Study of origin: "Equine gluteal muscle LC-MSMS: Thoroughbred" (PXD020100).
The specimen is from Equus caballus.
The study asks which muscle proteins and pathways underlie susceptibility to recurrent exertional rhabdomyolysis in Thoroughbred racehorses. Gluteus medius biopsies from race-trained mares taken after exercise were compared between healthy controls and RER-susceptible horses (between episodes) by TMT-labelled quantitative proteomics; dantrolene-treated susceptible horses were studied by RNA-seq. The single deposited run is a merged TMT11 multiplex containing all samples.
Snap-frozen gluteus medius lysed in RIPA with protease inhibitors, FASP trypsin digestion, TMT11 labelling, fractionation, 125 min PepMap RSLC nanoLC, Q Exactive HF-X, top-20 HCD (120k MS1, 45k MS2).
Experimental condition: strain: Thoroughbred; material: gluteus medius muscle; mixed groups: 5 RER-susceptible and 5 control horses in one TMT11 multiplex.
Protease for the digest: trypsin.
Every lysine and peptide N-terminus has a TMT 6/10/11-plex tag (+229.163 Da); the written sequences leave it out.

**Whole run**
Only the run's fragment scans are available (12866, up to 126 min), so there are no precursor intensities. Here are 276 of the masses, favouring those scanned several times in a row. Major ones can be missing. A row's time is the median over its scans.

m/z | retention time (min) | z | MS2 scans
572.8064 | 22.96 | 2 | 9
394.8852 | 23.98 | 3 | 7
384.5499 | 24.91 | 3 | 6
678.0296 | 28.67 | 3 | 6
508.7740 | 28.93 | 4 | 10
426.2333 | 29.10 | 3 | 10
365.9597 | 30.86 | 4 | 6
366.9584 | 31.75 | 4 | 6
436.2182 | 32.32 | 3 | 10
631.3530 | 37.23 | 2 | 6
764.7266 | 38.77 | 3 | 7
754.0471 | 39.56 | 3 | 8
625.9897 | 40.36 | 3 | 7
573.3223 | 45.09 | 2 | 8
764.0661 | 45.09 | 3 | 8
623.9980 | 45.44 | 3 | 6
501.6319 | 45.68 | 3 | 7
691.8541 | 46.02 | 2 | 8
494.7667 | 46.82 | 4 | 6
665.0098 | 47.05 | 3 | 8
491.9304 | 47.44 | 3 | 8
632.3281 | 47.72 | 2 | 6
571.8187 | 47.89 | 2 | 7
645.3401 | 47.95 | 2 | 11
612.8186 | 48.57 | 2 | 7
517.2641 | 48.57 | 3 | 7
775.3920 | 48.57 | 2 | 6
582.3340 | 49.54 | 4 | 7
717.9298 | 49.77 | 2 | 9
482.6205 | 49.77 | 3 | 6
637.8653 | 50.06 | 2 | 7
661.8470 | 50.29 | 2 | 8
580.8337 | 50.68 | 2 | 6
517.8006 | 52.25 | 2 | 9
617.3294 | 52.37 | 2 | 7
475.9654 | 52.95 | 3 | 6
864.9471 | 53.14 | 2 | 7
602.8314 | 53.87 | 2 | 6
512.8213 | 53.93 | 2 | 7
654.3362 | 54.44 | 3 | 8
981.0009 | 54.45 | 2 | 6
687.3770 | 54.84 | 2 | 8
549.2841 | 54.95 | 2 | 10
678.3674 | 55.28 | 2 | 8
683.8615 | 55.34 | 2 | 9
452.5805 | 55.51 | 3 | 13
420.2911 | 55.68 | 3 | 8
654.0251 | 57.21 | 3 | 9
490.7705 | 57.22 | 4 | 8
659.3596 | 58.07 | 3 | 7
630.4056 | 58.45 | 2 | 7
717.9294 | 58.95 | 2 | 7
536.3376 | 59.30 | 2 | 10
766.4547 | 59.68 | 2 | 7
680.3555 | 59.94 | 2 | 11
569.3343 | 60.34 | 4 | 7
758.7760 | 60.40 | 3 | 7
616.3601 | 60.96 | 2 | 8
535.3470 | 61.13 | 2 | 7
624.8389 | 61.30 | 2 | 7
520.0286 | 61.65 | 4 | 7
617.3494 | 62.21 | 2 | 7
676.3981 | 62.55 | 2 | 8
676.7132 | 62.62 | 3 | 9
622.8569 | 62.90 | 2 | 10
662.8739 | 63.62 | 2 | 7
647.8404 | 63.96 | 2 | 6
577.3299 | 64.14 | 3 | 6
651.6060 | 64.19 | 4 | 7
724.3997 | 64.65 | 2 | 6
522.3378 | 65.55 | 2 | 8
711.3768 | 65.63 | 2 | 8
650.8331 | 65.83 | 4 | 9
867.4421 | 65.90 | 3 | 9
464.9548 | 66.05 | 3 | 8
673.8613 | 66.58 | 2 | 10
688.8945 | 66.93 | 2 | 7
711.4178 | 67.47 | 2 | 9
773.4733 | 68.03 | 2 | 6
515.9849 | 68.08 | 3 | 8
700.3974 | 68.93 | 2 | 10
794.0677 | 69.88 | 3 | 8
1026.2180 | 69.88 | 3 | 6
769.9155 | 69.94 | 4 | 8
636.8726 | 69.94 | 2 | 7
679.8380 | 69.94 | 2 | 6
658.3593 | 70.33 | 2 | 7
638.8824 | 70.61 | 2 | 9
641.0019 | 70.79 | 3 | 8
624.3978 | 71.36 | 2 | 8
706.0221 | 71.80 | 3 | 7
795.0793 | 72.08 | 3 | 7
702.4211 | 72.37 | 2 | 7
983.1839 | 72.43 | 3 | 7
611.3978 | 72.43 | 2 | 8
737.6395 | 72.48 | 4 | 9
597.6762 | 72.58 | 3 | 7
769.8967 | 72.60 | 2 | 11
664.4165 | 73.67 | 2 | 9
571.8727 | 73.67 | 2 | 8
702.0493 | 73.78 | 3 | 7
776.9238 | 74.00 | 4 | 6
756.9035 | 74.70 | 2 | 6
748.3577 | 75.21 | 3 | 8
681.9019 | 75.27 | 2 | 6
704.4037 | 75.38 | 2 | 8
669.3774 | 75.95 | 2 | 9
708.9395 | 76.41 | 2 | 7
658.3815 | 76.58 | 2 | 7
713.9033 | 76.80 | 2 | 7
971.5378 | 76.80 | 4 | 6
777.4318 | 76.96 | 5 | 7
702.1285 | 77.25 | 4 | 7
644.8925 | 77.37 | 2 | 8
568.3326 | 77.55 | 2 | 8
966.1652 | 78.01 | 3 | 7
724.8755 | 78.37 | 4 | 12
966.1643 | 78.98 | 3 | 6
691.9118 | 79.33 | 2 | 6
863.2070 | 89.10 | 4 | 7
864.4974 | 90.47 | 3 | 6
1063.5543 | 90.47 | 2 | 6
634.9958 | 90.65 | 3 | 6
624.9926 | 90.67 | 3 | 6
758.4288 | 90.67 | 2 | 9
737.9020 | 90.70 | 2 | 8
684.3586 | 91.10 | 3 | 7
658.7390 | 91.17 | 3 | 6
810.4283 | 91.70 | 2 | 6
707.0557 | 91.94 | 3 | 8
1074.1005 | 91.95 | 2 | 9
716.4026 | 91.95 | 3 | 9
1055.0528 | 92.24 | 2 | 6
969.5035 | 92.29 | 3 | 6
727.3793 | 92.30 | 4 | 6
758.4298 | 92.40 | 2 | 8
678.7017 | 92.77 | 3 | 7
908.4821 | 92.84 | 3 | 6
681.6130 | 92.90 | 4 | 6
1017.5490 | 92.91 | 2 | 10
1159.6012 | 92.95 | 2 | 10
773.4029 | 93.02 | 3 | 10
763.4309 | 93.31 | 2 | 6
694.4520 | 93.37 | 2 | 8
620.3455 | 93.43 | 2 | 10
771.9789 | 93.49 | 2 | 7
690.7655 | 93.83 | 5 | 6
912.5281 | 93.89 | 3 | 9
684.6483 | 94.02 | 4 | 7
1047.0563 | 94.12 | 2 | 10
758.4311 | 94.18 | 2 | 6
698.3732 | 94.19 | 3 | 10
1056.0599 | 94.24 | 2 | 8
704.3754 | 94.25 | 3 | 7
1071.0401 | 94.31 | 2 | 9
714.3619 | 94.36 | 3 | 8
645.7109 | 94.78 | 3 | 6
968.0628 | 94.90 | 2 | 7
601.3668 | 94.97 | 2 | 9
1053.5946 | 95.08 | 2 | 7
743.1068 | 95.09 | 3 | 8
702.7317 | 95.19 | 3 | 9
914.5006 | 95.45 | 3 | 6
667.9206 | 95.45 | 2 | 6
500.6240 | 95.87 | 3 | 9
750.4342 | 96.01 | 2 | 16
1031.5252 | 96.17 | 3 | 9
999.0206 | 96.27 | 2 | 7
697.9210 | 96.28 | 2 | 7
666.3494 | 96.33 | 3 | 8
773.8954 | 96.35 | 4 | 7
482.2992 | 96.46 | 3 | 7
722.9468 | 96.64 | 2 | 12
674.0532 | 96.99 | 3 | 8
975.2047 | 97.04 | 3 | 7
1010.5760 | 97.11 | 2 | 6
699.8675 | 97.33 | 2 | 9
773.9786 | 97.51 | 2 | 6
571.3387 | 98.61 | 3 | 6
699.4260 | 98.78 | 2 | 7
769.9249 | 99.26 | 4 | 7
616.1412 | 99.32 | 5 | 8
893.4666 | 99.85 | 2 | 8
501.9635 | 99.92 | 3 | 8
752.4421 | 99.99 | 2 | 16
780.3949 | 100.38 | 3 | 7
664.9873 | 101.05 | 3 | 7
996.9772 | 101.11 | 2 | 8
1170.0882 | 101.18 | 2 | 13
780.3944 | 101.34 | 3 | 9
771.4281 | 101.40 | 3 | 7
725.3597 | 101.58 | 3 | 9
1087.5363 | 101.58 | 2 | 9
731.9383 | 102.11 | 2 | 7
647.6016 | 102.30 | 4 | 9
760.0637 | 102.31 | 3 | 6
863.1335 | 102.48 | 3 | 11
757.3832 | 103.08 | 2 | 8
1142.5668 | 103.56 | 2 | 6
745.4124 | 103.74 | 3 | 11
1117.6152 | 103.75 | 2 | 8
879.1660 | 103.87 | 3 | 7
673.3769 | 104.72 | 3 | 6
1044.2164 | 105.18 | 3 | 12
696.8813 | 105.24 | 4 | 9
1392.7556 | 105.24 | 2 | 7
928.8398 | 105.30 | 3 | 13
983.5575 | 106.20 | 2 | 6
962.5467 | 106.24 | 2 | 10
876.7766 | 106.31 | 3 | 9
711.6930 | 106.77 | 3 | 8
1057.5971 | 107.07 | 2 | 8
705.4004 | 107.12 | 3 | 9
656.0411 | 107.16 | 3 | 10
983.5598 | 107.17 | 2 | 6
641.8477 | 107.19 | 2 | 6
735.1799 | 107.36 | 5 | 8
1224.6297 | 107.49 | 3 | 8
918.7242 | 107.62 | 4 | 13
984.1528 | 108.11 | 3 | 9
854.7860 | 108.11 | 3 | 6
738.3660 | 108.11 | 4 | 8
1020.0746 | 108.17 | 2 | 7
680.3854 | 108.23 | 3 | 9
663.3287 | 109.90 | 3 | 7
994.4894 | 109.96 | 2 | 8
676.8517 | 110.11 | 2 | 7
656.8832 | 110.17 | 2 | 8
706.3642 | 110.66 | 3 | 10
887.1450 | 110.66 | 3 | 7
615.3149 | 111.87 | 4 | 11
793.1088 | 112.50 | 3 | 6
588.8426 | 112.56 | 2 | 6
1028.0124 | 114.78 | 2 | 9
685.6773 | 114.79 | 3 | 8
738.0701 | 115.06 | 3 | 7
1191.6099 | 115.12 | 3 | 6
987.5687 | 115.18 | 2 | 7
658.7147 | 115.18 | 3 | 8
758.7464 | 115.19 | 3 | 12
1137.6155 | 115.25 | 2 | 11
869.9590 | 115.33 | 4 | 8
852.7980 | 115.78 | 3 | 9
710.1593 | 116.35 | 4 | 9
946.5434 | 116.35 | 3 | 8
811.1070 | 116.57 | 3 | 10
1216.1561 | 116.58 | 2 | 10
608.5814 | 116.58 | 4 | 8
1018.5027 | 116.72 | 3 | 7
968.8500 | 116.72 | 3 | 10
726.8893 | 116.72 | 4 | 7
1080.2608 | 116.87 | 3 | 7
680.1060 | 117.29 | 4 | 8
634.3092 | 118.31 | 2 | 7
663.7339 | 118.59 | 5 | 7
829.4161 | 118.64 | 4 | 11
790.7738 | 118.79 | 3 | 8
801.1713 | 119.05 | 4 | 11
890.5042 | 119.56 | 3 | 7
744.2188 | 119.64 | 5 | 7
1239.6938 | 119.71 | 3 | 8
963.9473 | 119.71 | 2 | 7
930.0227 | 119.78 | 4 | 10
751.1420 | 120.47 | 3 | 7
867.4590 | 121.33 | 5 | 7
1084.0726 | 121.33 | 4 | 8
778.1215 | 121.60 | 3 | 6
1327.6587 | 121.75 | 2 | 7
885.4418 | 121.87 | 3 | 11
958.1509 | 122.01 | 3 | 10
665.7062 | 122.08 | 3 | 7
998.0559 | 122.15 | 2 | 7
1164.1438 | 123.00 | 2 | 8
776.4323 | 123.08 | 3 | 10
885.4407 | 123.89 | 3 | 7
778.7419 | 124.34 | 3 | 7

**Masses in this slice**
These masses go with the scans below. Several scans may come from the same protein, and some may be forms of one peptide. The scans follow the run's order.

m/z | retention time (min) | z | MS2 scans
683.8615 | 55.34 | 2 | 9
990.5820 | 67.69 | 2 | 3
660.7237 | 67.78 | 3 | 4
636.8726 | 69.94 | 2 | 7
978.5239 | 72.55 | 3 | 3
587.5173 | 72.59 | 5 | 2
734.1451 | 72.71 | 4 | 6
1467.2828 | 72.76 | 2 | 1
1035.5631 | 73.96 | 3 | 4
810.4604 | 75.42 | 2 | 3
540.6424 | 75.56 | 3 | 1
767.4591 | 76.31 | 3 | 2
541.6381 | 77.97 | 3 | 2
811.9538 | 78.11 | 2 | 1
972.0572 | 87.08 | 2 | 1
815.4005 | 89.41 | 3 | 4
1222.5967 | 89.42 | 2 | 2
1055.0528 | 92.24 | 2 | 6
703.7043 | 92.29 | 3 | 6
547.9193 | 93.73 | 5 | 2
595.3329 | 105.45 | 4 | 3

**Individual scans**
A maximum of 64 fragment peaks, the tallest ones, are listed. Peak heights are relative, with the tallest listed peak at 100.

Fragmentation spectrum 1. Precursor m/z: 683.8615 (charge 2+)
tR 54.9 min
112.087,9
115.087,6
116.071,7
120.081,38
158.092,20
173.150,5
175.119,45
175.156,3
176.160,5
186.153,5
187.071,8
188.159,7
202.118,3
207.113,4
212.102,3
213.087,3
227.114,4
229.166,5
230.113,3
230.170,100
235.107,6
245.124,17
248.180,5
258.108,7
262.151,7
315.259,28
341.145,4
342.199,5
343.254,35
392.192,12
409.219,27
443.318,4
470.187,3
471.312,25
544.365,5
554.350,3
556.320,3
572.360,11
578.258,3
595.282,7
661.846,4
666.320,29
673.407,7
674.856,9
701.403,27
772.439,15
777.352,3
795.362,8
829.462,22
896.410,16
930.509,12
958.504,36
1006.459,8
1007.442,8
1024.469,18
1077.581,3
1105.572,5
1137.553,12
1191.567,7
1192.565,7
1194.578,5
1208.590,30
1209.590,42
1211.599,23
Peak assignments: y1 +R (175.119) | y2 +S (262.151) | y3 +F (409.219) | y5 +GE (595.282) | y6 +A (666.320) | y7 +E (795.362) | y8 +T (896.410) | y9 +Q (1024.469) | b1 +L (343.254) | b2 +Q (471.312) | b3 +T (572.360) | b4 +E (701.403) | b5 +A (772.439) | b6 +G (829.462) | b7 +E (958.504) | b8 +F (1105.572) | y1-NH3 (158.092) | y2-NH3 (245.124) | y3-NH3 (392.192) | y5-NH3 (578.258) | y7-H2O (777.352) | y9-H2O (1006.459) | y9-NH3 (1007.442) | b3-H2O (554.350) | a1 (315.259) | a2 (443.318) | a3 (544.365) | a4 (673.407) | a7 (930.509) | a8 (1077.581) | precursor-H2O^2 (674.856) | internal-GE (187.071) | internal-QT-CO (202.118) | internal-FS-CO (207.113) | internal-QT-H2O (212.102) | internal-QT (230.113) | internal-FS (235.107) | internal-EAG (258.108) | immonium R-NH3 (112.087) | immonium F (120.081) | intact tag (230.170)
Match: LQTEAGEFSR
Conf.: 99%
Next best: -

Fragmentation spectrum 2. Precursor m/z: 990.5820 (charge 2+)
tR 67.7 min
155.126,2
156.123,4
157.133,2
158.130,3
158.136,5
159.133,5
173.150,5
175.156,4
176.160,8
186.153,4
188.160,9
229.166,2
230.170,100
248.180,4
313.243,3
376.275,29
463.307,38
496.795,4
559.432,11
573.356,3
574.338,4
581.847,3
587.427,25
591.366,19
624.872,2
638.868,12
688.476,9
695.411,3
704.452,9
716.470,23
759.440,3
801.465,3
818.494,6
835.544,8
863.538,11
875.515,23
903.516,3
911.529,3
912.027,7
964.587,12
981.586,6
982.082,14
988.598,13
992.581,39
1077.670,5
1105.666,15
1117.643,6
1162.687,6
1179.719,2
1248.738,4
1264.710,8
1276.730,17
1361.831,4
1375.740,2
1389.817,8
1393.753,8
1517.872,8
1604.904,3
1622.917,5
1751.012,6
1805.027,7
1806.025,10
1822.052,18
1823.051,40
Peak assignments: y1 +K (376.275) | y2 +S (463.307) | y3 +Q (591.366) | y4 +L (704.452) | y5 +N (818.494) | y6 +G (875.515) | y7 +I (988.598) | y8 +E (1117.643) | y9 +F (1264.710) | y10 +E (1393.753) | b1 +K (587.427) | b2 +E (716.470) | b3 +F (863.538) | b4 +E (992.581) | b5 +I (1105.666) | b6 +G (1162.687) | b6^2 (581.847) | b7 +N (1276.730) | b7^2 (638.868) | b8 +L (1389.817) | b8^2 (695.411) | b9 +Q (1517.872) | b9^2 (759.440) | b10 +S (1604.904) | y3-H2O (573.356) | y3-NH3 (574.338) | y5-NH3 (801.465) | y10-H2O (1375.740) | a1 (559.432) | a2 (688.476) | a3 (835.544) | a4 (964.587) | a5 (1077.670) | a7 (1248.738) | precursor-H2O^2 (981.586) | precursor-NH3^2 (982.082) | intact tag (230.170)
Match: KEFEIGNLQSK
Conf.: 99%
Next best: -

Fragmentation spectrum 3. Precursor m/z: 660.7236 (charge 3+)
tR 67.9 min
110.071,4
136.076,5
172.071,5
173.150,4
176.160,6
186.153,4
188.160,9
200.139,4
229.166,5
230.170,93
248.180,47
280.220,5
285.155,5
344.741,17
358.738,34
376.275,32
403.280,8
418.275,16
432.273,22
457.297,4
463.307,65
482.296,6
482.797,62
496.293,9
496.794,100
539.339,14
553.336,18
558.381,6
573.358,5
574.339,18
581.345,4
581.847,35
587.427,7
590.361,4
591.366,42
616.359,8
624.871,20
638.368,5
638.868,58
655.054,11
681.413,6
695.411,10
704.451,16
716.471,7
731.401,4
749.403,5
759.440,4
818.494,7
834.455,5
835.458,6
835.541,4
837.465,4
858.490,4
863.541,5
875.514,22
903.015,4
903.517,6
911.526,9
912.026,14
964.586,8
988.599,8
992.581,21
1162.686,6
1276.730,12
Same neutral mass as scan 2, at another charge and at about the same time. Recurring here: that scan's b9^2, y1, y2, y3, y4, y5, y6 and y7.
Peak assignments: y1 +K (376.275) | y2 +S (463.307) | y3 +Q (591.366) | y4 +L (704.451) | y5 +N (818.494) | y6 +G (875.514) | y7 +I (988.599) | b1 +K (587.427) | b2 +E (716.471) | b2^2 (358.738) | b3 +F (863.541) | b3^2 (432.273) | b4 +E (992.581) | b4^2 (496.794) | b5^2 +I (553.336) | b6 +G (1162.686) | b6^2 (581.847) | b7 +N (1276.730) | b7^2 (638.868) | b8^2 +L (695.411) | b9^2 +Q (759.440) | y3-H2O (573.358) | y3-NH3 (574.339) | y6-NH3 (858.490) | a3 (835.541) | a4 (964.586) | precursor-NH3^3 (655.054) | internal-GN (172.071) | internal-IGN (285.155) | intact tag (230.170)
Match: KEFEIGNLQSK
Conf.: 99%
Next best: -

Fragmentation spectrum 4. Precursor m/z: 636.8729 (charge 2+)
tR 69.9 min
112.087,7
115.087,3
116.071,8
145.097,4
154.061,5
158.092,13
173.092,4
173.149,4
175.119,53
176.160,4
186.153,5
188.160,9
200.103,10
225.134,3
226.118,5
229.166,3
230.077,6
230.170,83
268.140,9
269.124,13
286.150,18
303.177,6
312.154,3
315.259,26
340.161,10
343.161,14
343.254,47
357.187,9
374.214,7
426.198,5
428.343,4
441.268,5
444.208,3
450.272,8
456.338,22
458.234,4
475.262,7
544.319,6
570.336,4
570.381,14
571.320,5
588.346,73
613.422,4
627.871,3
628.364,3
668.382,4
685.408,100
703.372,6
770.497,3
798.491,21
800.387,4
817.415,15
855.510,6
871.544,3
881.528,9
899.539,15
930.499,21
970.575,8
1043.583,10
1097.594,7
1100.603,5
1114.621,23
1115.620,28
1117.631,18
Peak assignments: y1 +R (175.119) | y2 +Q (303.177) | y3 +A (374.214) | y4 +T (475.262) | y5 +L (588.346) | y6 +D (703.372) | y7 +N (817.415) | y8 +I (930.499) | b1 +L (343.254) | b2 +I (456.338) | b3 +N (570.381) | b4 +D (685.408) | b5 +L (798.491) | b6 +T (899.539) | b7 +A (970.575) | y1-NH3 (158.092) | y2-NH3 (286.150) | y3-NH3 (357.187) | y4-NH3 (458.234) | y5-H2O (570.336) | y5-NH3 (571.320) | y7-NH3 (800.387) | b4-NH3 (668.382) | b6-H2O (881.528) | a1 (315.259) | a2 (428.343) | a5 (770.497) | a6 (871.544) | precursor-H2O^2 (627.871) | precursor-NH3^2 (628.364) | internal-TA-CO (145.097) | internal-TA (173.092) | internal-AQ (200.103) | internal-ND (230.077) | internal-IND (343.161) | internal-NDLT (444.208) | immonium R-NH3 (112.087) | intact tag (230.170)
Match: LINDLTAQR
Conf.: 99%
Next best: -

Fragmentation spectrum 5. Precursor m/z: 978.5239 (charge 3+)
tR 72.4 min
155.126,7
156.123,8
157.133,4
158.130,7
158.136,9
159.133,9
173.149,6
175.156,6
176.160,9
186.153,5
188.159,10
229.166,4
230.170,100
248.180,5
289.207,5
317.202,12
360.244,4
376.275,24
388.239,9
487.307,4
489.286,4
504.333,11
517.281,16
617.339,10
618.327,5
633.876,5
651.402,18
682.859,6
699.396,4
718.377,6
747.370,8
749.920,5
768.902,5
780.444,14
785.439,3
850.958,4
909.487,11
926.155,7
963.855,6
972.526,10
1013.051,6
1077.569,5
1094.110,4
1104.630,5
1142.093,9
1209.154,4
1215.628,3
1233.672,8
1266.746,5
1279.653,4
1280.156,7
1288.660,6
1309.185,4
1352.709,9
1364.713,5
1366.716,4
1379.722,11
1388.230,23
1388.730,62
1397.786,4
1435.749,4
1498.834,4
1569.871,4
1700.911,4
Peak assignments: y1 +K (376.275) | y2 +Q (504.333) | y3 +F (651.402) | y4 +E (780.444) | y5 +E (909.487) | y6 +K (1266.746) | y6^2 (633.876) | y7 +M (1397.786) | y7^2 (699.396) | y8 +T (1498.834) | y8^2 (749.920) | y9 +A (1569.871) | y9^2 (785.439) | y10 +M (1700.911) | y10^2 (850.958) | y12^2 +KE (1094.110) | y14^2 +TE (1209.154) | y16^2 +AE (1309.185) | b1 +S (317.202) | b2 +A (388.239) | b3 +E (517.281) | b4 +T (618.327) | b5 +E (747.370) | b6 +K (1104.630) | b7 +E (1233.672) | b7^2 (617.339) | b8 +M (1364.713) | b8^2 (682.859) | b9 +A (1435.749) | b9^2 (718.377) | b10^2 +T (768.902) | b12^2 +MK (1013.051) | b13^2 +E (1077.569) | b14^2 +E (1142.093) | b15^2 +F (1215.628) | b16^2 +Q (1279.653) | y2-NH3 (487.307) | a1 (289.207) | a2 (360.244) | a3 (489.286) | precursor-H2O^3 (972.526) | intact tag (230.170) | b16^2 M+1 (1280.156)
Match: SAETEKEMATMKEEFQK
Conf.: 99%
Next best: -

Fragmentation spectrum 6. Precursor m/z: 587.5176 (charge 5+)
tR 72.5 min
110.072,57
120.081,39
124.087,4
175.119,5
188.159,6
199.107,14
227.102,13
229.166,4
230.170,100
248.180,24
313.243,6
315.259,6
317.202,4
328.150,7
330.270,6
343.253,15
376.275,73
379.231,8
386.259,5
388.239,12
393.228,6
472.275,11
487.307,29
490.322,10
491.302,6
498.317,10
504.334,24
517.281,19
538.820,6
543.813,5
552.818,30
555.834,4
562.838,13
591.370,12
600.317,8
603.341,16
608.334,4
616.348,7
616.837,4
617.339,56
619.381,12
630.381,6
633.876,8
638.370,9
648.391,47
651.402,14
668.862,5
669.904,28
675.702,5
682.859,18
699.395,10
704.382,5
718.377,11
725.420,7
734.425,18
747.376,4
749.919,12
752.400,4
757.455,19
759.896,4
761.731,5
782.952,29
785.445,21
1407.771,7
The same neutral mass as scan 5, in a different charge state and at about the same time. Shared peaks include scan 5's b9^2, y1, y2, y3, y6^2, y7^2, y8^2 and y9^2.
Peak assignments: y1 +K (376.275) | y2 +Q (504.334) | y3 +F (651.402) | y6^2 +KEE (633.876) | y7^2 +M (699.395) | y8^2 +T (749.919) | y9^2 +A (785.445) | b1 +S (317.202) | b2 +A (388.239) | b3 +E (517.281) | b5 +TE (747.376) | b6^2 +K (552.818) | b7^2 +E (617.339) | b8^2 +M (682.859) | b9^2 +A (718.377) | b12^3 +TMK (675.702) | b14^3 +EE (761.731) | y2-NH3 (487.307) | b4-H2O (600.317) | b6-H2O^2 (543.813) | b7-H2O^2 (608.334) | b10-H2O^2 (759.896) | internal-EKE (616.348) | immonium F (120.081) | intact tag (230.170)
Match: SAETEKEMATMKEEFQK
Conf.: 99%
Next best: -

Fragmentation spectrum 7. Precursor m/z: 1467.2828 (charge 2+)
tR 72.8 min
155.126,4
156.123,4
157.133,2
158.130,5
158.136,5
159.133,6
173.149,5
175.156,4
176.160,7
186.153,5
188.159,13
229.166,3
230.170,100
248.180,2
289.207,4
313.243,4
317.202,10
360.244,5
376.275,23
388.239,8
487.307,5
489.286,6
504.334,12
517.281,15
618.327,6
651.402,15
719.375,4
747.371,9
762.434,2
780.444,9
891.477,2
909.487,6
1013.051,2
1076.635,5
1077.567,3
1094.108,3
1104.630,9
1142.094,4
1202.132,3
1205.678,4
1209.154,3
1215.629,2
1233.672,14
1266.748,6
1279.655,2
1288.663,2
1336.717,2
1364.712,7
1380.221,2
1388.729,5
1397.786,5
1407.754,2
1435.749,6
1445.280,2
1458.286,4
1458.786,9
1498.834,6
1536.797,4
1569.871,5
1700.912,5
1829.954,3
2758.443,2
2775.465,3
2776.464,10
Same neutral mass as scan 6, in a different charge state and at about the same time. Recurring here: scan 6's b1, b2, b3, b5, y1, y2 and y3.
Peak assignments: y1 +K (376.275) | y2 +Q (504.334) | y3 +F (651.402) | y4 +E (780.444) | y5 +E (909.487) | y6 +K (1266.748) | y7 +M (1397.786) | y8 +T (1498.834) | y9 +A (1569.871) | y10 +M (1700.912) | y11 +E (1829.954) | y12^2 +K (1094.108) | y14^2 +TE (1209.154) | b1 +S (317.202) | b2 +A (388.239) | b3 +E (517.281) | b4 +T (618.327) | b5 +E (747.371) | b6 +K (1104.630) | b7 +E (1233.672) | b8 +M (1364.712) | b9 +A (1435.749) | b10 +T (1536.797) | b12^2 +MK (1013.051) | b13^2 +E (1077.567) | b14^2 +E (1142.094) | b15^2 +F (1215.629) | b16^2 +Q (1279.655) | y2-NH3 (487.307) | y4-H2O (762.434) | y5-H2O (891.477) | a1 (289.207) | a2 (360.244) | a3 (489.286) | a5 (719.375) | a6 (1076.635) | a7 (1205.678) | a8 (1336.717) | a9 (1407.754) | precursor-H2O^2 (1458.286) | precursor-NH3^2 (1458.786) | intact tag (230.170)
Match: SAETEKEMATMKEEFQK
Conf.: 99%
Next best: -

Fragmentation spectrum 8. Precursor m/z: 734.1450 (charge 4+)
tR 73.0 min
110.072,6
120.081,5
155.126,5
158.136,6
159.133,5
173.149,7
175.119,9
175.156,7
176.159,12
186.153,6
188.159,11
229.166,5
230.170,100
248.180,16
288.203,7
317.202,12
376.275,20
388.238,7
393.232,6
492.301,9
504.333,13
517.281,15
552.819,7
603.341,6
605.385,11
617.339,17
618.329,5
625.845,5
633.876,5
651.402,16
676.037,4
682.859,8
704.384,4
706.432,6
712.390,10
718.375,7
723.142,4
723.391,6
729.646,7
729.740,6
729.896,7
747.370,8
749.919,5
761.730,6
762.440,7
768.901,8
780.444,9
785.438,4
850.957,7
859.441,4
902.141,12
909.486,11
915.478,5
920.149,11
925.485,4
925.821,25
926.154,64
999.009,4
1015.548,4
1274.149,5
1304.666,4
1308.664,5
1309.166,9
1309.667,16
Same neutral mass as scan 7, in a different charge state and at about the same time. Shared peaks include scan 7's b3, b4, b5, y1, y2, y3, y4 and y5.
Peak assignments: y1 +K (376.275) | y2 +Q (504.333) | y3 +F (651.402) | y4 +E (780.444) | y5 +E (909.486) | y6^2 +K (633.876) | y8^2 +TM (749.919) | y9^2 +A (785.438) | y10^2 +M (850.957) | y11^2 +E (915.478) | y12^3 +K (729.740) | b1 +S (317.202) | b2 +A (388.238) | b3 +E (517.281) | b4 +T (618.329) | b5 +E (747.370) | b6^2 +K (552.819) | b7^2 +E (617.339) | b8^2 +M (682.859) | b9^2 +A (718.375) | b10^2 +T (768.901) | b14^3 (761.730) | y4-H2O (762.440) | precursor-H2O^4 (729.646) | precursor-NH3^4 (729.896) | immonium F (120.081) | intact tag (230.170)
Match: SAETEKEMATMKEEFQK
Conf.: 99%
Next best: -

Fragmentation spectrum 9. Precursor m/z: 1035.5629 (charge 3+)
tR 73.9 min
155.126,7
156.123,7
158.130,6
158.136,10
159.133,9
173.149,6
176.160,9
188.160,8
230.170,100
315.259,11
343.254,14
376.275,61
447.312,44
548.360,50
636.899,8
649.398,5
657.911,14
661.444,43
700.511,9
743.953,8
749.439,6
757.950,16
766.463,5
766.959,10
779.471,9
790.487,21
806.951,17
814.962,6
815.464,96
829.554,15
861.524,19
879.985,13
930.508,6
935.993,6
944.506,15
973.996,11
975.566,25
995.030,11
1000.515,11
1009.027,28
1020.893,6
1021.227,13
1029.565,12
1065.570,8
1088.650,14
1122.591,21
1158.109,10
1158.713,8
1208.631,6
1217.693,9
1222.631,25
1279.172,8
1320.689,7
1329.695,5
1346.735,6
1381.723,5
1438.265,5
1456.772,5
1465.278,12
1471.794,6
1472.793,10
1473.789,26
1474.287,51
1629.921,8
Peak assignments: y1 +K (376.275) | y2 +A (447.312) | y3 +T (548.360) | y4 +L (661.444) | y5 +E (790.487) | y6 +A (861.524) | y7 +N (975.566) | y8 +I (1088.650) | y9 +E (1217.693) | y10 +E (1346.735) | y15^2 (973.996) | y20^2 (1381.723) | b1 +I (343.254) | b2 +K (700.511) | b3 +E (829.554) | b6 +VTE (1158.713) | b7^2 +R (657.911) | b9^2 +AE (757.950) | b10 +D (1629.921) | b10^2 (815.464) | b11^2 +E (879.985) | b12^2 +E (944.506) | b13^2 +E (1009.027) | b14^2 +I (1065.570) | b15^2 +N (1122.591) | b16^2 +A (1158.109) | b17^2 +E (1222.631) | b18^2 +L (1279.172) | b19^2 +T (1329.695) | b7-NH3^2 (649.398) | b9-NH3^2 (749.439) | b10-NH3^2 (806.951) | b12-NH3^2 (935.993) | b13-NH3^2 (1000.515) | b19-H2O^2 (1320.689) | a1 (315.259) | precursor-H2O^3 (1029.565) | intact tag (230.170)
Match: IKEVTERAEDEEEINAELTAK
Conf.: 99%
Next best: -

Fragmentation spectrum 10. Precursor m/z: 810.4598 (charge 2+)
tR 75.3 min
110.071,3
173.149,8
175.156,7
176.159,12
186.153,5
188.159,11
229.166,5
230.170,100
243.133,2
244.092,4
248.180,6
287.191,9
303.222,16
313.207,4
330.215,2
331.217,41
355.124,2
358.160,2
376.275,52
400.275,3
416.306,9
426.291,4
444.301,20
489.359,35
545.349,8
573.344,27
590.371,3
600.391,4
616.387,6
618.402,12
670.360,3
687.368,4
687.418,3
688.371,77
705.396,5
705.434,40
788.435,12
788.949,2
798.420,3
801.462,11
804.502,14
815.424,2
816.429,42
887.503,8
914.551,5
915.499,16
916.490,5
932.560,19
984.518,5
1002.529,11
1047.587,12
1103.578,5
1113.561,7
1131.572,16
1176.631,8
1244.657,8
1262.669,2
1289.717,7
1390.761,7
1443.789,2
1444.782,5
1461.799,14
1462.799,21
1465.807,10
Peak assignments: y1 +K (376.275) | y2 +L (489.359) | y3 +E (618.402) | y4 +S (705.434) | y5 +V (804.502) | y6 +Q (932.560) | y7 +D (1047.587) | y8 +E (1176.631) | y9 +L (1289.717) | b1 +T (331.217) | b2 +L (444.301) | b3 +E (573.344) | b4 +D (688.371) | b5 +Q (816.429) | b6 +V (915.499) | b7 +S (1002.529) | b8 +E (1131.572) | b9 +L (1244.657) | y3-H2O (600.391) | y4-H2O (687.418) | y6-H2O (914.551) | b2-H2O (426.291) | b4-H2O (670.360) | b5-H2O (798.420) | b7-H2O (984.518) | b8-H2O (1113.561) | a1 (303.222) | a2 (416.306) | a3 (545.349) | a5 (788.435) | a6 (887.503) | a8 (1103.578) | precursor-H2O^2 (801.462) | internal-LE (243.133) | internal-DQ (244.092) | internal-LED (358.160) | intact tag (230.170)
Match: TLEDQVSELK
Conf.: 99%
Next best: -

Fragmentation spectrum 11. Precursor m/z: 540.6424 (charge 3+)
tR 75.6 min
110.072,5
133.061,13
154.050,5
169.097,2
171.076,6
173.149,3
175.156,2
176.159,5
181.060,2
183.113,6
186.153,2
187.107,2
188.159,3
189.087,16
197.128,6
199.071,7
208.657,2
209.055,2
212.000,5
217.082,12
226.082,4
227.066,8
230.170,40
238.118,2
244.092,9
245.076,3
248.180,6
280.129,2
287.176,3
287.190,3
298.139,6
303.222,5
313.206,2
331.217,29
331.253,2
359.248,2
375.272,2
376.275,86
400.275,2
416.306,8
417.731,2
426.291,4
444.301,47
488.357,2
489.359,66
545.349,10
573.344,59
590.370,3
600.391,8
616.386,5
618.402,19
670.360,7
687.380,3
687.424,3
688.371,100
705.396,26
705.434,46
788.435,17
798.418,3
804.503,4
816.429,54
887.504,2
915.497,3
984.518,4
The same neutral mass as scan 10, in a different charge state and at about the same time. Recurring here: scan 10's b4, b5, b6, y1, y2, y3, y4 and y5.
Peak assignments: y1 +K (376.275) | y2 +L (489.359) | y3 +E (618.402) | y4 +S (705.434) | y5 +V (804.503) | b1 +T (331.217) | b2 +L (444.301) | b3 +E (573.344) | b4 +D (688.371) | b5 +Q (816.429) | b6 +V (915.497) | y1-NH3 (359.248) | y3-H2O (600.391) | y4-H2O (687.424) | b2-H2O (426.291) | b4-H2O (670.360) | b5-H2O (798.418) | b7-H2O (984.518) | a1 (303.222) | a2 (416.306) | a3 (545.349) | a5 (788.435) | a6 (887.504) | internal-VS-H2O (169.097) | internal-VS (187.107) | internal-SE-CO (189.087) | internal-SE-H2O (199.071) | internal-SE (217.082) | internal-ED-H2O (227.066) | internal-DQ (244.092) | internal-ED (245.076) | intact tag (230.170)
Match: TLEDQVSELK
Conf.: 99%
Next best: -

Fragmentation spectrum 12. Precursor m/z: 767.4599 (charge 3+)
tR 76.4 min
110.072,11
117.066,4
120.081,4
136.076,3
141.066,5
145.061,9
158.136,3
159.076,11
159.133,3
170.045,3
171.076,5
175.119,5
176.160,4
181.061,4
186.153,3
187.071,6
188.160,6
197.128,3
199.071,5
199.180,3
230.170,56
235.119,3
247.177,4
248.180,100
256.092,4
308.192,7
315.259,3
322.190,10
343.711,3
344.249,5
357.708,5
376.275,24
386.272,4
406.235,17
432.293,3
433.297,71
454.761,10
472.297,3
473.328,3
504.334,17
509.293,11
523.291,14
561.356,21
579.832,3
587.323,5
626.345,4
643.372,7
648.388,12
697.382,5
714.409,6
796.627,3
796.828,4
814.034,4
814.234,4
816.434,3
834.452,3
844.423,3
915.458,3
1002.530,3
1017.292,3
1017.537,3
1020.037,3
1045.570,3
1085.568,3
Peak assignments: y1 +K (376.275) | b2 +IE (472.297) | b3 +D (587.323) | b5 +EQ (844.423) | b6 +A (915.458) | b8 +LG (1085.568) | a1 (315.259) | a5 (816.434) | intact tag (230.170)
Match: IEDEQALGIQLQKK
Conf.: 90%
Next best: -

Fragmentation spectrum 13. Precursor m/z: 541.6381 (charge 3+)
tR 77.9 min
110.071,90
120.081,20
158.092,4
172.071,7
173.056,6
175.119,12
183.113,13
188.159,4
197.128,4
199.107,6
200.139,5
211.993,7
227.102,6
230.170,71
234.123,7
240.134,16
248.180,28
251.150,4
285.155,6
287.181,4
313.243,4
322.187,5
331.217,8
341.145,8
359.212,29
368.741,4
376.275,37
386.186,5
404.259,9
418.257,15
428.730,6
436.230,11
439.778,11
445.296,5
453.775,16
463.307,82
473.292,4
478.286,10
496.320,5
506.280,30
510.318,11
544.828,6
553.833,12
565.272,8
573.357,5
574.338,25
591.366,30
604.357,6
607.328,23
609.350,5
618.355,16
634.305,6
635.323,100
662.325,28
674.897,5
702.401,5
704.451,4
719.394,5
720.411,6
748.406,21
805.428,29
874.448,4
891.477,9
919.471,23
Compared with scan 3, this peptide measures about 357.26 Da lighter. Recurring here: that scan's y1, y2, y3 and y4. Moved by the same mass: scan 3's b2 to 359.212 (b1 here), b3 to 506.280 (b2 here), b4 to 635.323 (b3 here), b6 to 805.428 (b5 here), b7 to 919.471 (b6 here).
Peak assignments: y1 +K (376.275) | y2 +S (463.307) | y3 +Q (591.366) | y4 +L (704.451) | b1 +E (359.212) | b2 +F (506.280) | b3 +E (635.323) | b4 +I (748.406) | b5 +G (805.428) | b6 +N (919.471) | y2-H2O (445.296) | y3-H2O (573.357) | y3-NH3 (574.338) | y3-H2O^2 (287.181) | a1 (331.217) | a2 (478.286) | a3 (607.328) | a4 (720.411) | a6 (891.477) | internal-GN (172.071) | internal-IGN (285.155) | immonium F (120.081) | intact tag (230.170)
Match: EFEIGNLQSK
Conf.: 99%
Next best: -

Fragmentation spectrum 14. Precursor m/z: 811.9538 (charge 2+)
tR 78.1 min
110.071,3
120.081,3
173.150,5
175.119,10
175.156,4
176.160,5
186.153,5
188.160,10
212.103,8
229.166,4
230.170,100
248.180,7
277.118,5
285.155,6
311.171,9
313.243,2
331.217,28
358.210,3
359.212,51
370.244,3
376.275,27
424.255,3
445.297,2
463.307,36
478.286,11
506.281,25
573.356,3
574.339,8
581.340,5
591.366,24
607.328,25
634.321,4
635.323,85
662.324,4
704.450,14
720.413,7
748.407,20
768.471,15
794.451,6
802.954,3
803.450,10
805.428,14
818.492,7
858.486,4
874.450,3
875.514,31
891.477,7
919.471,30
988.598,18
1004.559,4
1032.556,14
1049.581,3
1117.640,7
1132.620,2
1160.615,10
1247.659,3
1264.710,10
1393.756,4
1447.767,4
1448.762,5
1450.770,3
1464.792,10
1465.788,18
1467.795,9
Same neutral mass as scan 13, in a different charge state and at about the same time. Recurring here: that scan's b3, b4, b5, b6, y1, y2, y3 and y4.
Peak assignments: y1 +K (376.275) | y2 +S (463.307) | y3 +Q (591.366) | y4 +L (704.450) | y5 +N (818.492) | y6 +G (875.514) | y7 +I (988.598) | y8 +E (1117.640) | y9 +F (1264.710) | b1 +E (359.212) | b2 +F (506.281) | b3 +E (635.323) | b4 +I (748.407) | b5 +G (805.428) | b6 +N (919.471) | b7 +L (1032.556) | b8 +Q (1160.615) | y2-H2O (445.297) | y3-H2O (573.356) | y3-NH3 (574.339) | y6-NH3 (858.486) | a1 (331.217) | a2 (478.286) | a3 (607.328) | a4 (720.413) | a6 (891.477) | a7 (1004.559) | a8 (1132.620) | precursor-H2O^2 (802.954) | precursor-NH3^2 (803.450) | internal-FE (277.118) | internal-IGN (285.155) | immonium F (120.081) | intact tag (230.170)
Match: EFEIGNLQSK
Conf.: 99%
Next best: -

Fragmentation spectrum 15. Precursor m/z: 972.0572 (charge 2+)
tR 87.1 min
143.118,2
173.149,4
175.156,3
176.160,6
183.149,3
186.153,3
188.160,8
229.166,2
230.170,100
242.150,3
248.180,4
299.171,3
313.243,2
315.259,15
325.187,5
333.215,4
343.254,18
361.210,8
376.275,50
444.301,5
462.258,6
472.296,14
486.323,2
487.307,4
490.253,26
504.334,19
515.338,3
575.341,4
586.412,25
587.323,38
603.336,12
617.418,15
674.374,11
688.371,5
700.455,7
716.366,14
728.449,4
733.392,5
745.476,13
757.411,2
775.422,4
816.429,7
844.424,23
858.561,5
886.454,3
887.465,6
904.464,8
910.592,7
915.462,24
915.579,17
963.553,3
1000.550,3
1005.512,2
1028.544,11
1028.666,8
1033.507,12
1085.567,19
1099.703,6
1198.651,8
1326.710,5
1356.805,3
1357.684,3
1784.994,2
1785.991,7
Compared with scan 12, this peptide measures about 357.26 Da lighter. The peaks in common include scan 12's b2, b3, b5, b6, b8 and y1.
Peak assignments: y1 +K (376.275) | y2 +Q (504.334) | y3 +L (617.418) | y4 +Q (745.476) | y5 +I (858.561) | y6 +G (915.579) | y7 +L (1028.666) | y8 +A (1099.703) | y10 +EQ (1356.805) | b1 +I (343.254) | b2 +E (472.296) | b3 +D (587.323) | b4 +E (716.366) | b5 +Q (844.424) | b6 +A (915.462) | b7 +L (1028.544) | b8 +G (1085.567) | b9 +I (1198.651) | b10 +Q (1326.710) | y2-H2O (486.323) | y2-NH3 (487.307) | y4-NH3 (728.449) | a1 (315.259) | a2 (444.301) | a4 (688.371) | a5 (816.429) | a6 (887.465) | a7 (1000.550) | precursor-NH3^2 (963.553) | internal-IQ (242.150) | internal-GIQ (299.171) | intact tag (230.170)
Match: IEDEQALGIQLQK
Conf.: 99%
Next best: -

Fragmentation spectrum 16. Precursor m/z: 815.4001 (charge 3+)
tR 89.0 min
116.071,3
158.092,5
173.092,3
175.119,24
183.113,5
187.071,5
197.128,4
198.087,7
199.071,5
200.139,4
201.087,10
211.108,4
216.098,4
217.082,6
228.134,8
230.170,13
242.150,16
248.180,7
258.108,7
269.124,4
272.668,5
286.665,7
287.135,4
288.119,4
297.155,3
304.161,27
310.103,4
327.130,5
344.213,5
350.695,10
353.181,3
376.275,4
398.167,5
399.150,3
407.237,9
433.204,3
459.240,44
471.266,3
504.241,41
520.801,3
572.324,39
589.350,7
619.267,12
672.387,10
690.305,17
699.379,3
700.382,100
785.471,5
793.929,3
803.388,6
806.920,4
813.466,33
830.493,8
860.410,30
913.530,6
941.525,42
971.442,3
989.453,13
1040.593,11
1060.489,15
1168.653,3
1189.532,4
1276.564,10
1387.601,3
Peak assignments: y1 +R (175.119) | y2 +E (304.161) | y3 +E (433.204) | y4 +A (504.241) | y5 +D (619.267) | y6 +A (690.305) | y7 +L (803.388) | y8 +G (860.410) | y9 +E (989.453) | y10 +A (1060.489) | y11 +E (1189.532) | y12 +S (1276.564) | b1 +N (344.213) | b2 +D (459.240) | b3 +L (572.324) | b4 +Q (700.382) | b5 +L (813.466) | b6 +Q (941.525) | b7 +V (1040.593) | b8 +Q (1168.653) | y1-NH3 (158.092) | y2-NH3 (287.135) | y9-H2O (971.442) | y13-NH3 (1387.601) | a4 (672.387) | a5 (785.471) | a6 (913.530) | internal-EA-CO (173.092) | internal-EG (187.071) | internal-QS-H2O (198.087) | internal-SE-H2O (199.071) | internal-QV-CO (200.139) | internal-EA (201.087) | internal-QS (216.098) | internal-SE (217.082) | internal-QV (228.134) | internal-LQ (242.150) | internal-AEG (258.108) | internal-SEA (288.119) | intact tag (230.170)
Match: NDLQLQVQSEAEGLADAEER
Conf.: 99%
Next best: -

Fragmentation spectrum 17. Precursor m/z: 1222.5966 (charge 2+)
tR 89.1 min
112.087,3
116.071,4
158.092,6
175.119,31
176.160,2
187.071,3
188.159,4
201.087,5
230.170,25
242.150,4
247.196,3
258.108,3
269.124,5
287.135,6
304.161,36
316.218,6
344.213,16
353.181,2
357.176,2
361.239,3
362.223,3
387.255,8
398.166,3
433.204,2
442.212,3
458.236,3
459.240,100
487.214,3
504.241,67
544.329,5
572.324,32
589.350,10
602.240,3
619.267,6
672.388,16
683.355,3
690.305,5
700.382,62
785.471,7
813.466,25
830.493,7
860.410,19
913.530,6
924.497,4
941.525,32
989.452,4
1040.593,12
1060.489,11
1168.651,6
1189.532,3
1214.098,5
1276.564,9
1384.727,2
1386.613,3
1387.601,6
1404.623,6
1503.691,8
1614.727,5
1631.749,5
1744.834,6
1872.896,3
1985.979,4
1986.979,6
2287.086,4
The same neutral mass as scan 16, at another charge and at about the same time. The peaks in common include that scan's y4, y5, y6, y8, y9, y10, y11 and y12.
Peak assignments: y1 +R (175.119) | y2 +E (304.161) | y3 +E (433.204) | y4 +A (504.241) | y5 +D (619.267) | y6 +A (690.305) | y8 +GL (860.410) | y9 +E (989.452) | y10 +A (1060.489) | y11 +E (1189.532) | y12 +S (1276.564) | y13 +Q (1404.623) | y14 +V (1503.691) | y15 +Q (1631.749) | y16 +L (1744.834) | y17 +Q (1872.896) | y18 +L (1985.979) | b1 +N (344.213) | b2 +D (459.240) | b3 +L (572.324) | b4 +Q (700.382) | b5 +L (813.466) | b6 +Q (941.525) | b7 +V (1040.593) | b8 +Q (1168.651) | b10 +SE (1384.727) | y1-NH3 (158.092) | y2-NH3 (287.135) | y4-NH3 (487.214) | y5-NH3 (602.240) | y13-H2O (1386.613) | y13-NH3 (1387.601) | y15-NH3 (1614.727) | b2-NH3 (442.212) | b4-NH3 (683.355) | b6-NH3 (924.497) | a1 (316.218) | a3 (544.329) | a4 (672.388) | a5 (785.471) | a6 (913.530) | precursor-NH3^2 (1214.098) | internal-EG (187.071) | internal-EA (201.087) | internal-LQ (242.150) | internal-AEG (258.108) | internal-DLQ (357.176) | immonium R-NH3 (112.087) | intact tag (230.170) | y18 M+1 (1986.979)
Match: NDLQLQVQSEAEGLADAEER
Conf.: 99%
Next best: -

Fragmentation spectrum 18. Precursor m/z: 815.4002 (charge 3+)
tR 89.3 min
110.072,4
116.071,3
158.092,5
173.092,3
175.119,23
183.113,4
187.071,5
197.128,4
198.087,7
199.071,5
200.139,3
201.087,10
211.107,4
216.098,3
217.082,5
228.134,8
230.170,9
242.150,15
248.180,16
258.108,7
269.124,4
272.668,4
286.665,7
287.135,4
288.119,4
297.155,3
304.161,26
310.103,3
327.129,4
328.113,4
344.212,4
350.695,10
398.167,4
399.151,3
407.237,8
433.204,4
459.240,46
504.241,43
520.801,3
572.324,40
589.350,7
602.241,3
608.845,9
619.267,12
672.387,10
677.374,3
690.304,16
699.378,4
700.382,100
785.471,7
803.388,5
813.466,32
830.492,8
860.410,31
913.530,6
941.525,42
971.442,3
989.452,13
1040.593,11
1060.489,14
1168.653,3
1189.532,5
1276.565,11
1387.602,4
Same neutral mass as scan 17, in a different charge state and at about the same time. Recurring here: scan 17's y4, y5, y6, y8, y9, y10, y11 and y12.
Peak assignments: y1 +R (175.119) | y2 +E (304.161) | y3 +E (433.204) | y4 +A (504.241) | y5 +D (619.267) | y6 +A (690.304) | y7 +L (803.388) | y8 +G (860.410) | y9 +E (989.452) | y10 +A (1060.489) | y11 +E (1189.532) | y12 +S (1276.565) | b1 +N (344.212) | b2 +D (459.240) | b3 +L (572.324) | b4 +Q (700.382) | b5 +L (813.466) | b6 +Q (941.525) | b7 +V (1040.593) | b8 +Q (1168.653) | y1-NH3 (158.092) | y2-NH3 (287.135) | y5-NH3 (602.241) | y9-H2O (971.442) | y13-NH3 (1387.602) | a4 (672.387) | a5 (785.471) | a6 (913.530) | internal-EA-CO (173.092) | internal-EG (187.071) | internal-QS-H2O (198.087) | internal-SE-H2O (199.071) | internal-QV-CO (200.139) | internal-EA (201.087) | internal-QS (216.098) | internal-SE (217.082) | internal-QV (228.134) | internal-LQ (242.150) | internal-AEG (258.108) | internal-SEA (288.119) | intact tag (230.170)
Match: NDLQLQVQSEAEGLADAEER
Conf.: 99%
Next best: -

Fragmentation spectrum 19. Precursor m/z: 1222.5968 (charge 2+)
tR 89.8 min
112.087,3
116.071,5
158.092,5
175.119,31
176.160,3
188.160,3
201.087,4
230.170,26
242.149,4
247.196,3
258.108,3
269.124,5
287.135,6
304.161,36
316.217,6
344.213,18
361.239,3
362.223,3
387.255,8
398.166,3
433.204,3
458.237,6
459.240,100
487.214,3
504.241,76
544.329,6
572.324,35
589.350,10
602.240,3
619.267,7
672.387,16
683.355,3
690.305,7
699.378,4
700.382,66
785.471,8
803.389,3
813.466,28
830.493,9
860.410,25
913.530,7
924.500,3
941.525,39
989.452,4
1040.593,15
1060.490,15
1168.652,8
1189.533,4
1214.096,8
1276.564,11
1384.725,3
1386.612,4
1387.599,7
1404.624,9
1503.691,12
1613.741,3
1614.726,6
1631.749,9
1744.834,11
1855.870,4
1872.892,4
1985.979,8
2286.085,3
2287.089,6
Same neutral mass as scan 18, at another charge and at about the same time. The peaks in common include that scan's y5, y6, y7, y8, y9, y10, y11 and y12.
Peak assignments: y1 +R (175.119) | y2 +E (304.161) | y3 +E (433.204) | y4 +A (504.241) | y5 +D (619.267) | y6 +A (690.305) | y7 +L (803.389) | y8 +G (860.410) | y9 +E (989.452) | y10 +A (1060.490) | y11 +E (1189.533) | y12 +S (1276.564) | y13 +Q (1404.624) | y14 +V (1503.691) | y15 +Q (1631.749) | y16 +L (1744.834) | y17 +Q (1872.892) | y18 +L (1985.979) | b1 +N (344.213) | b2 +D (459.240) | b3 +L (572.324) | b4 +Q (700.382) | b5 +L (813.466) | b6 +Q (941.525) | b7 +V (1040.593) | b8 +Q (1168.652) | b10 +SE (1384.725) | y1-NH3 (158.092) | y2-NH3 (287.135) | y4-NH3 (487.214) | y5-NH3 (602.240) | y13-H2O (1386.612) | y13-NH3 (1387.599) | y15-H2O (1613.741) | y15-NH3 (1614.726) | y17-NH3 (1855.870) | b4-NH3 (683.355) | b6-NH3 (924.500) | a1 (316.217) | a3 (544.329) | a4 (672.387) | a5 (785.471) | a6 (913.530) | precursor-NH3^2 (1214.096) | internal-EA (201.087) | internal-LQ (242.149) | internal-AEG (258.108) | immonium R-NH3 (112.087) | intact tag (230.170)
Match: NDLQLQVQSEAEGLADAEER
Conf.: 99%
Next best: -

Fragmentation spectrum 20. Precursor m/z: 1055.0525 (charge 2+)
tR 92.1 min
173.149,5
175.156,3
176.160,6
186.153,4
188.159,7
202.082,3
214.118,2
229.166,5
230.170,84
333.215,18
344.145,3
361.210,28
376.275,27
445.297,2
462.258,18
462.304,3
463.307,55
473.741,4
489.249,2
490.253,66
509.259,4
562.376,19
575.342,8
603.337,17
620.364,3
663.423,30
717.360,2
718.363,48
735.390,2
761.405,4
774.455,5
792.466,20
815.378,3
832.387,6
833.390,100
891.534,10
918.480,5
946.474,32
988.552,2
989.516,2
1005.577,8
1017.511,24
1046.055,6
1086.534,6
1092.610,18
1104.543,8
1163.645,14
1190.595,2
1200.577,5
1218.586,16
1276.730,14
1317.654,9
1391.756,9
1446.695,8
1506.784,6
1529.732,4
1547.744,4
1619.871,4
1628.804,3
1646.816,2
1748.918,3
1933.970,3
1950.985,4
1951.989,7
Peak assignments: y1 +K (376.275) | y2 +S (463.307) | y3 +V (562.376) | y4 +T (663.423) | y5 +E (792.466) | y6 +V (891.534) | y7 +N (1005.577) | y8 +S (1092.610) | y9 +A (1163.645) | y10 +L (1276.730) | y11 +D (1391.756) | y12 +D (1506.784) | y13 +I (1619.871) | y14 +E (1748.918) | b1 +M (361.210) | b2 +E (490.253) | b3 +I (603.337) | b4 +D (718.363) | b5 +D (833.390) | b6 +L (946.474) | b7 +A (1017.511) | b8 +S (1104.543) | b9 +N (1218.586) | b10 +V (1317.654) | b11 +E (1446.695) | b12 +T (1547.744) | b13 +V (1646.816) | y2-H2O (445.297) | y5-H2O (774.455) | y7-NH3 (988.552) | b5-H2O (815.378) | b8-H2O (1086.534) | b9-H2O (1200.577) | b12-H2O (1529.732) | b13-H2O (1628.804) | a1 (333.215) | a2 (462.258) | a3 (575.342) | a6 (918.480) | a7 (989.516) | a9 (1190.595) | precursor-H2O^2 (1046.055) | internal-SN (202.082) | internal-NV (214.118) | internal-IDD (344.145) | intact tag (230.170)
Match: MEIDDLASNVETVSK
Conf.: 99%
Next best: -

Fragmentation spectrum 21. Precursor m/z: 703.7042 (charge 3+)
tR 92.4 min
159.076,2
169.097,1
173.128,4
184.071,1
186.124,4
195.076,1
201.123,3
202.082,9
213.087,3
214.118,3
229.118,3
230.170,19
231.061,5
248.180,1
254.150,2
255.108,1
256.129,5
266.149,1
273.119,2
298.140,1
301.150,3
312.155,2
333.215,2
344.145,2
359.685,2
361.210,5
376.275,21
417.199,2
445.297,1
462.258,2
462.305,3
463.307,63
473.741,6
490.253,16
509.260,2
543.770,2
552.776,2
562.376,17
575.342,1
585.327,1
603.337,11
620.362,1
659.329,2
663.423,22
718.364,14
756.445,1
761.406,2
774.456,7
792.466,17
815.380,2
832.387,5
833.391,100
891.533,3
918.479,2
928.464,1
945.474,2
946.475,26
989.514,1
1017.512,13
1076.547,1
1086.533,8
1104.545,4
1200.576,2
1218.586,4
Same neutral mass as scan 20, in a different charge state and at about the same time. The peaks in common include that scan's b8, b9, y1, y2, y3, y4, y5 and y6.
Peak assignments: y1 +K (376.275) | y2 +S (463.307) | y3 +V (562.376) | y4 +T (663.423) | y5 +E (792.466) | y6 +V (891.533) | b1 +M (361.210) | b2 +E (490.253) | b3 +I (603.337) | b4 +D (718.364) | b5 +D (833.391) | b6 +L (946.475) | b7 +A (1017.512) | b8 +S (1104.545) | b9 +N (1218.586) | y2-H2O (445.297) | y5-H2O (774.456) | b3-H2O (585.327) | b5-H2O (815.380) | b6-H2O (928.464) | b8-H2O (1086.533) | b9-H2O (1200.576) | a1 (333.215) | a2 (462.258) | a3 (575.342) | a6 (918.479) | a7 (989.514) | a8 (1076.547) | internal-AS (159.076) | internal-TV-CO (173.128) | internal-SN-H2O (184.071) | internal-NV-CO (186.124) | internal-TV (201.123) | internal-SN (202.082) | internal-NV (214.118) | internal-ID (229.118) | internal-DD (231.061) | internal-ASN-H2O (255.108) | internal-ASN (273.119) | internal-SNV (301.150) | internal-IDD (344.145) | internal-ETVS (417.199) | intact tag (230.170)
Match: MEIDDLASNVETVSK
Conf.: 99%
Next best: -

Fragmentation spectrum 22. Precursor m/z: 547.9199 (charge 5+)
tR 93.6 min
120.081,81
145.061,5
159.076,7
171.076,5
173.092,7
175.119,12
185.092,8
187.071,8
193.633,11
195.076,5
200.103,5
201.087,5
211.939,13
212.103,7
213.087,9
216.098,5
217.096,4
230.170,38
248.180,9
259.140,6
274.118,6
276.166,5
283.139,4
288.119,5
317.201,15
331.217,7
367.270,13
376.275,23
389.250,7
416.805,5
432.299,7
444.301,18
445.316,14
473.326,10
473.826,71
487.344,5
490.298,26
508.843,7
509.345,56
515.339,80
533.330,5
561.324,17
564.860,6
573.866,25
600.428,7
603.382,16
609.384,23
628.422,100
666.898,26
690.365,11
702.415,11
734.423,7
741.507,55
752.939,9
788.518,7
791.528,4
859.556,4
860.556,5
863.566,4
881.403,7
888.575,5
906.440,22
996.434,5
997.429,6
Peak assignments: y1 +K (376.275) | y2^2 +K (367.270) | y3^2 +V (416.805) | y4^2 +G (445.316) | y5^2 +G (473.826) | y6^2 +A (509.345) | y7^2 +E (573.866) | y8^2 +A (609.384) | y9^2 +D (666.898) | y10^2 +A (702.415) | y11^2 +T (752.939) | b1 +T (331.217) | b2 +L (444.301) | b3 +A (515.339) | b4 +L (628.422) | b5 +L (741.507) | b6 +F (888.575) | y7-H2O^2 (564.860) | a3 (487.344) | a4 (600.428) | internal-SG (145.061) | internal-AD-CO (159.076) | internal-TA (173.092) | internal-AD (187.071) | internal-AQ (200.103) | internal-AE (201.087) | internal-SGA (216.098) | internal-TAD (288.119) | immonium F (120.081) | intact tag (230.170)
Match: TLALLFSGAQTADAEAGGVKK
Conf.: 99%
Next best: -

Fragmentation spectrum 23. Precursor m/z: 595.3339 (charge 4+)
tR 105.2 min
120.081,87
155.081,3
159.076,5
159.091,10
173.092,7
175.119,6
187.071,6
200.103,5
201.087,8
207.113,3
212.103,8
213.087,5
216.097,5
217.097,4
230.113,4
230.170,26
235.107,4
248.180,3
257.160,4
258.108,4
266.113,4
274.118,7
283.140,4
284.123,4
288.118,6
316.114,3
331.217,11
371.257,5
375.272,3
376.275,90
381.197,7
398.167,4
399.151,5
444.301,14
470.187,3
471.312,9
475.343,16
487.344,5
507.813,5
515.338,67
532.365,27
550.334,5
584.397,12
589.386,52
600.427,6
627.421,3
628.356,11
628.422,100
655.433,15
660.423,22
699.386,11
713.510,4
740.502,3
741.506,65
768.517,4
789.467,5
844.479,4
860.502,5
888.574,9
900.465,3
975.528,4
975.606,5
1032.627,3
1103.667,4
Against scan 22, the neutral mass is about 357.26 Da lighter. Recurring here: scan 22's b1, b2, b3, b4, b5, b6 and y1.
Peak assignments: y1 +K (376.275) | y2 +V (475.343) | y3 +G (532.365) | y4 +G (589.386) | y5 +A (660.423) | y6 +E (789.467) | y7 +A (860.502) | y8 +D (975.528) | b1 +T (331.217) | b2 +L (444.301) | b3 +A (515.338) | b4 +L (628.422) | b5 +L (741.506) | b6 +F (888.574) | b7 +S (975.606) | b8 +G (1032.627) | b9 +A (1103.667) | a3 (487.344) | a4 (600.427) | a5 (713.510) | internal-TA-H2O (155.081) | internal-AD-CO (159.076) | internal-TA (173.092) | internal-AD (187.071) | internal-AQ (200.103) | internal-AE (201.087) | internal-FS-CO (207.113) | internal-QT-H2O (212.103) | internal-SGA (216.097) | internal-FS-H2O (217.097) | internal-QT (230.113) | internal-FS (235.107) | internal-ADA (258.108) | internal-TAD (288.118) | internal-DAE (316.114) | immonium F (120.081) | intact tag (230.170)
Match: TLALLFSGAQTADAEAGGVK
Conf.: 99%
Next best: -

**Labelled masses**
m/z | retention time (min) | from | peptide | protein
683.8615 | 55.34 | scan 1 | LQTEAGEFSR | MYH2
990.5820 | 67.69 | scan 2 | KEFEIGNLQSK | MYH2
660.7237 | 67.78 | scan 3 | KEFEIGNLQSK | MYH2
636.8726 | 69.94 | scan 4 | LINDLTAQR | MYH2
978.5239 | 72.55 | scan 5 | SAETEKEMATMKEEFQK | MYH2
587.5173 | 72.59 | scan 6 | SAETEKEMATMKEEFQK | MYH2
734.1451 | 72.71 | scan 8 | SAETEKEMATMKEEFQK | MYH2
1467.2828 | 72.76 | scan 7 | SAETEKEMATMKEEFQK | MYH2
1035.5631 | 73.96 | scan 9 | IKEVTERAEDEEEINAELTAK | MYH2
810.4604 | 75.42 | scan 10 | TLEDQVSELK | MYH2
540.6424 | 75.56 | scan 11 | TLEDQVSELK | MYH2
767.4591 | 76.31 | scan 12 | IEDEQALGIQLQKK | MYH2
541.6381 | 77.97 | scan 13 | EFEIGNLQSK | MYH2
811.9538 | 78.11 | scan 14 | EFEIGNLQSK | MYH2
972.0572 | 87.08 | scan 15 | IEDEQALGIQLQK | MYH2
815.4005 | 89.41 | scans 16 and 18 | NDLQLQVQSEAEGLADAEER | MYH2
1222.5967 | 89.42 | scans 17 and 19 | NDLQLQVQSEAEGLADAEER | MYH2
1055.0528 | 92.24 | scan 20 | MEIDDLASNVETVSK | MYH2
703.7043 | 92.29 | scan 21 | MEIDDLASNVETVSK | MYH2
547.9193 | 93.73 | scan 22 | TLALLFSGAQTADAEAGGVKK | MYH2
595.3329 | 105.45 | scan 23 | TLALLFSGAQTADAEAGGVK | MYH2

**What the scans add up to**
- Scans 1, 2, 3, 4, 5, 6, 7, 8, 9, 10, 11, 12, 13, 14, 15, 16, 17, 18, 19, 20, 21, 22 and 23: 13 peptides of Myosin-2 (MYH2, Q8MJV1). These scans cover residues 617-637, 844-860, 887-906, 921-941, 1085-1109, 1228-1242, 1253-1262, 1271-1279 and 1282-1291 of its 1937 residues.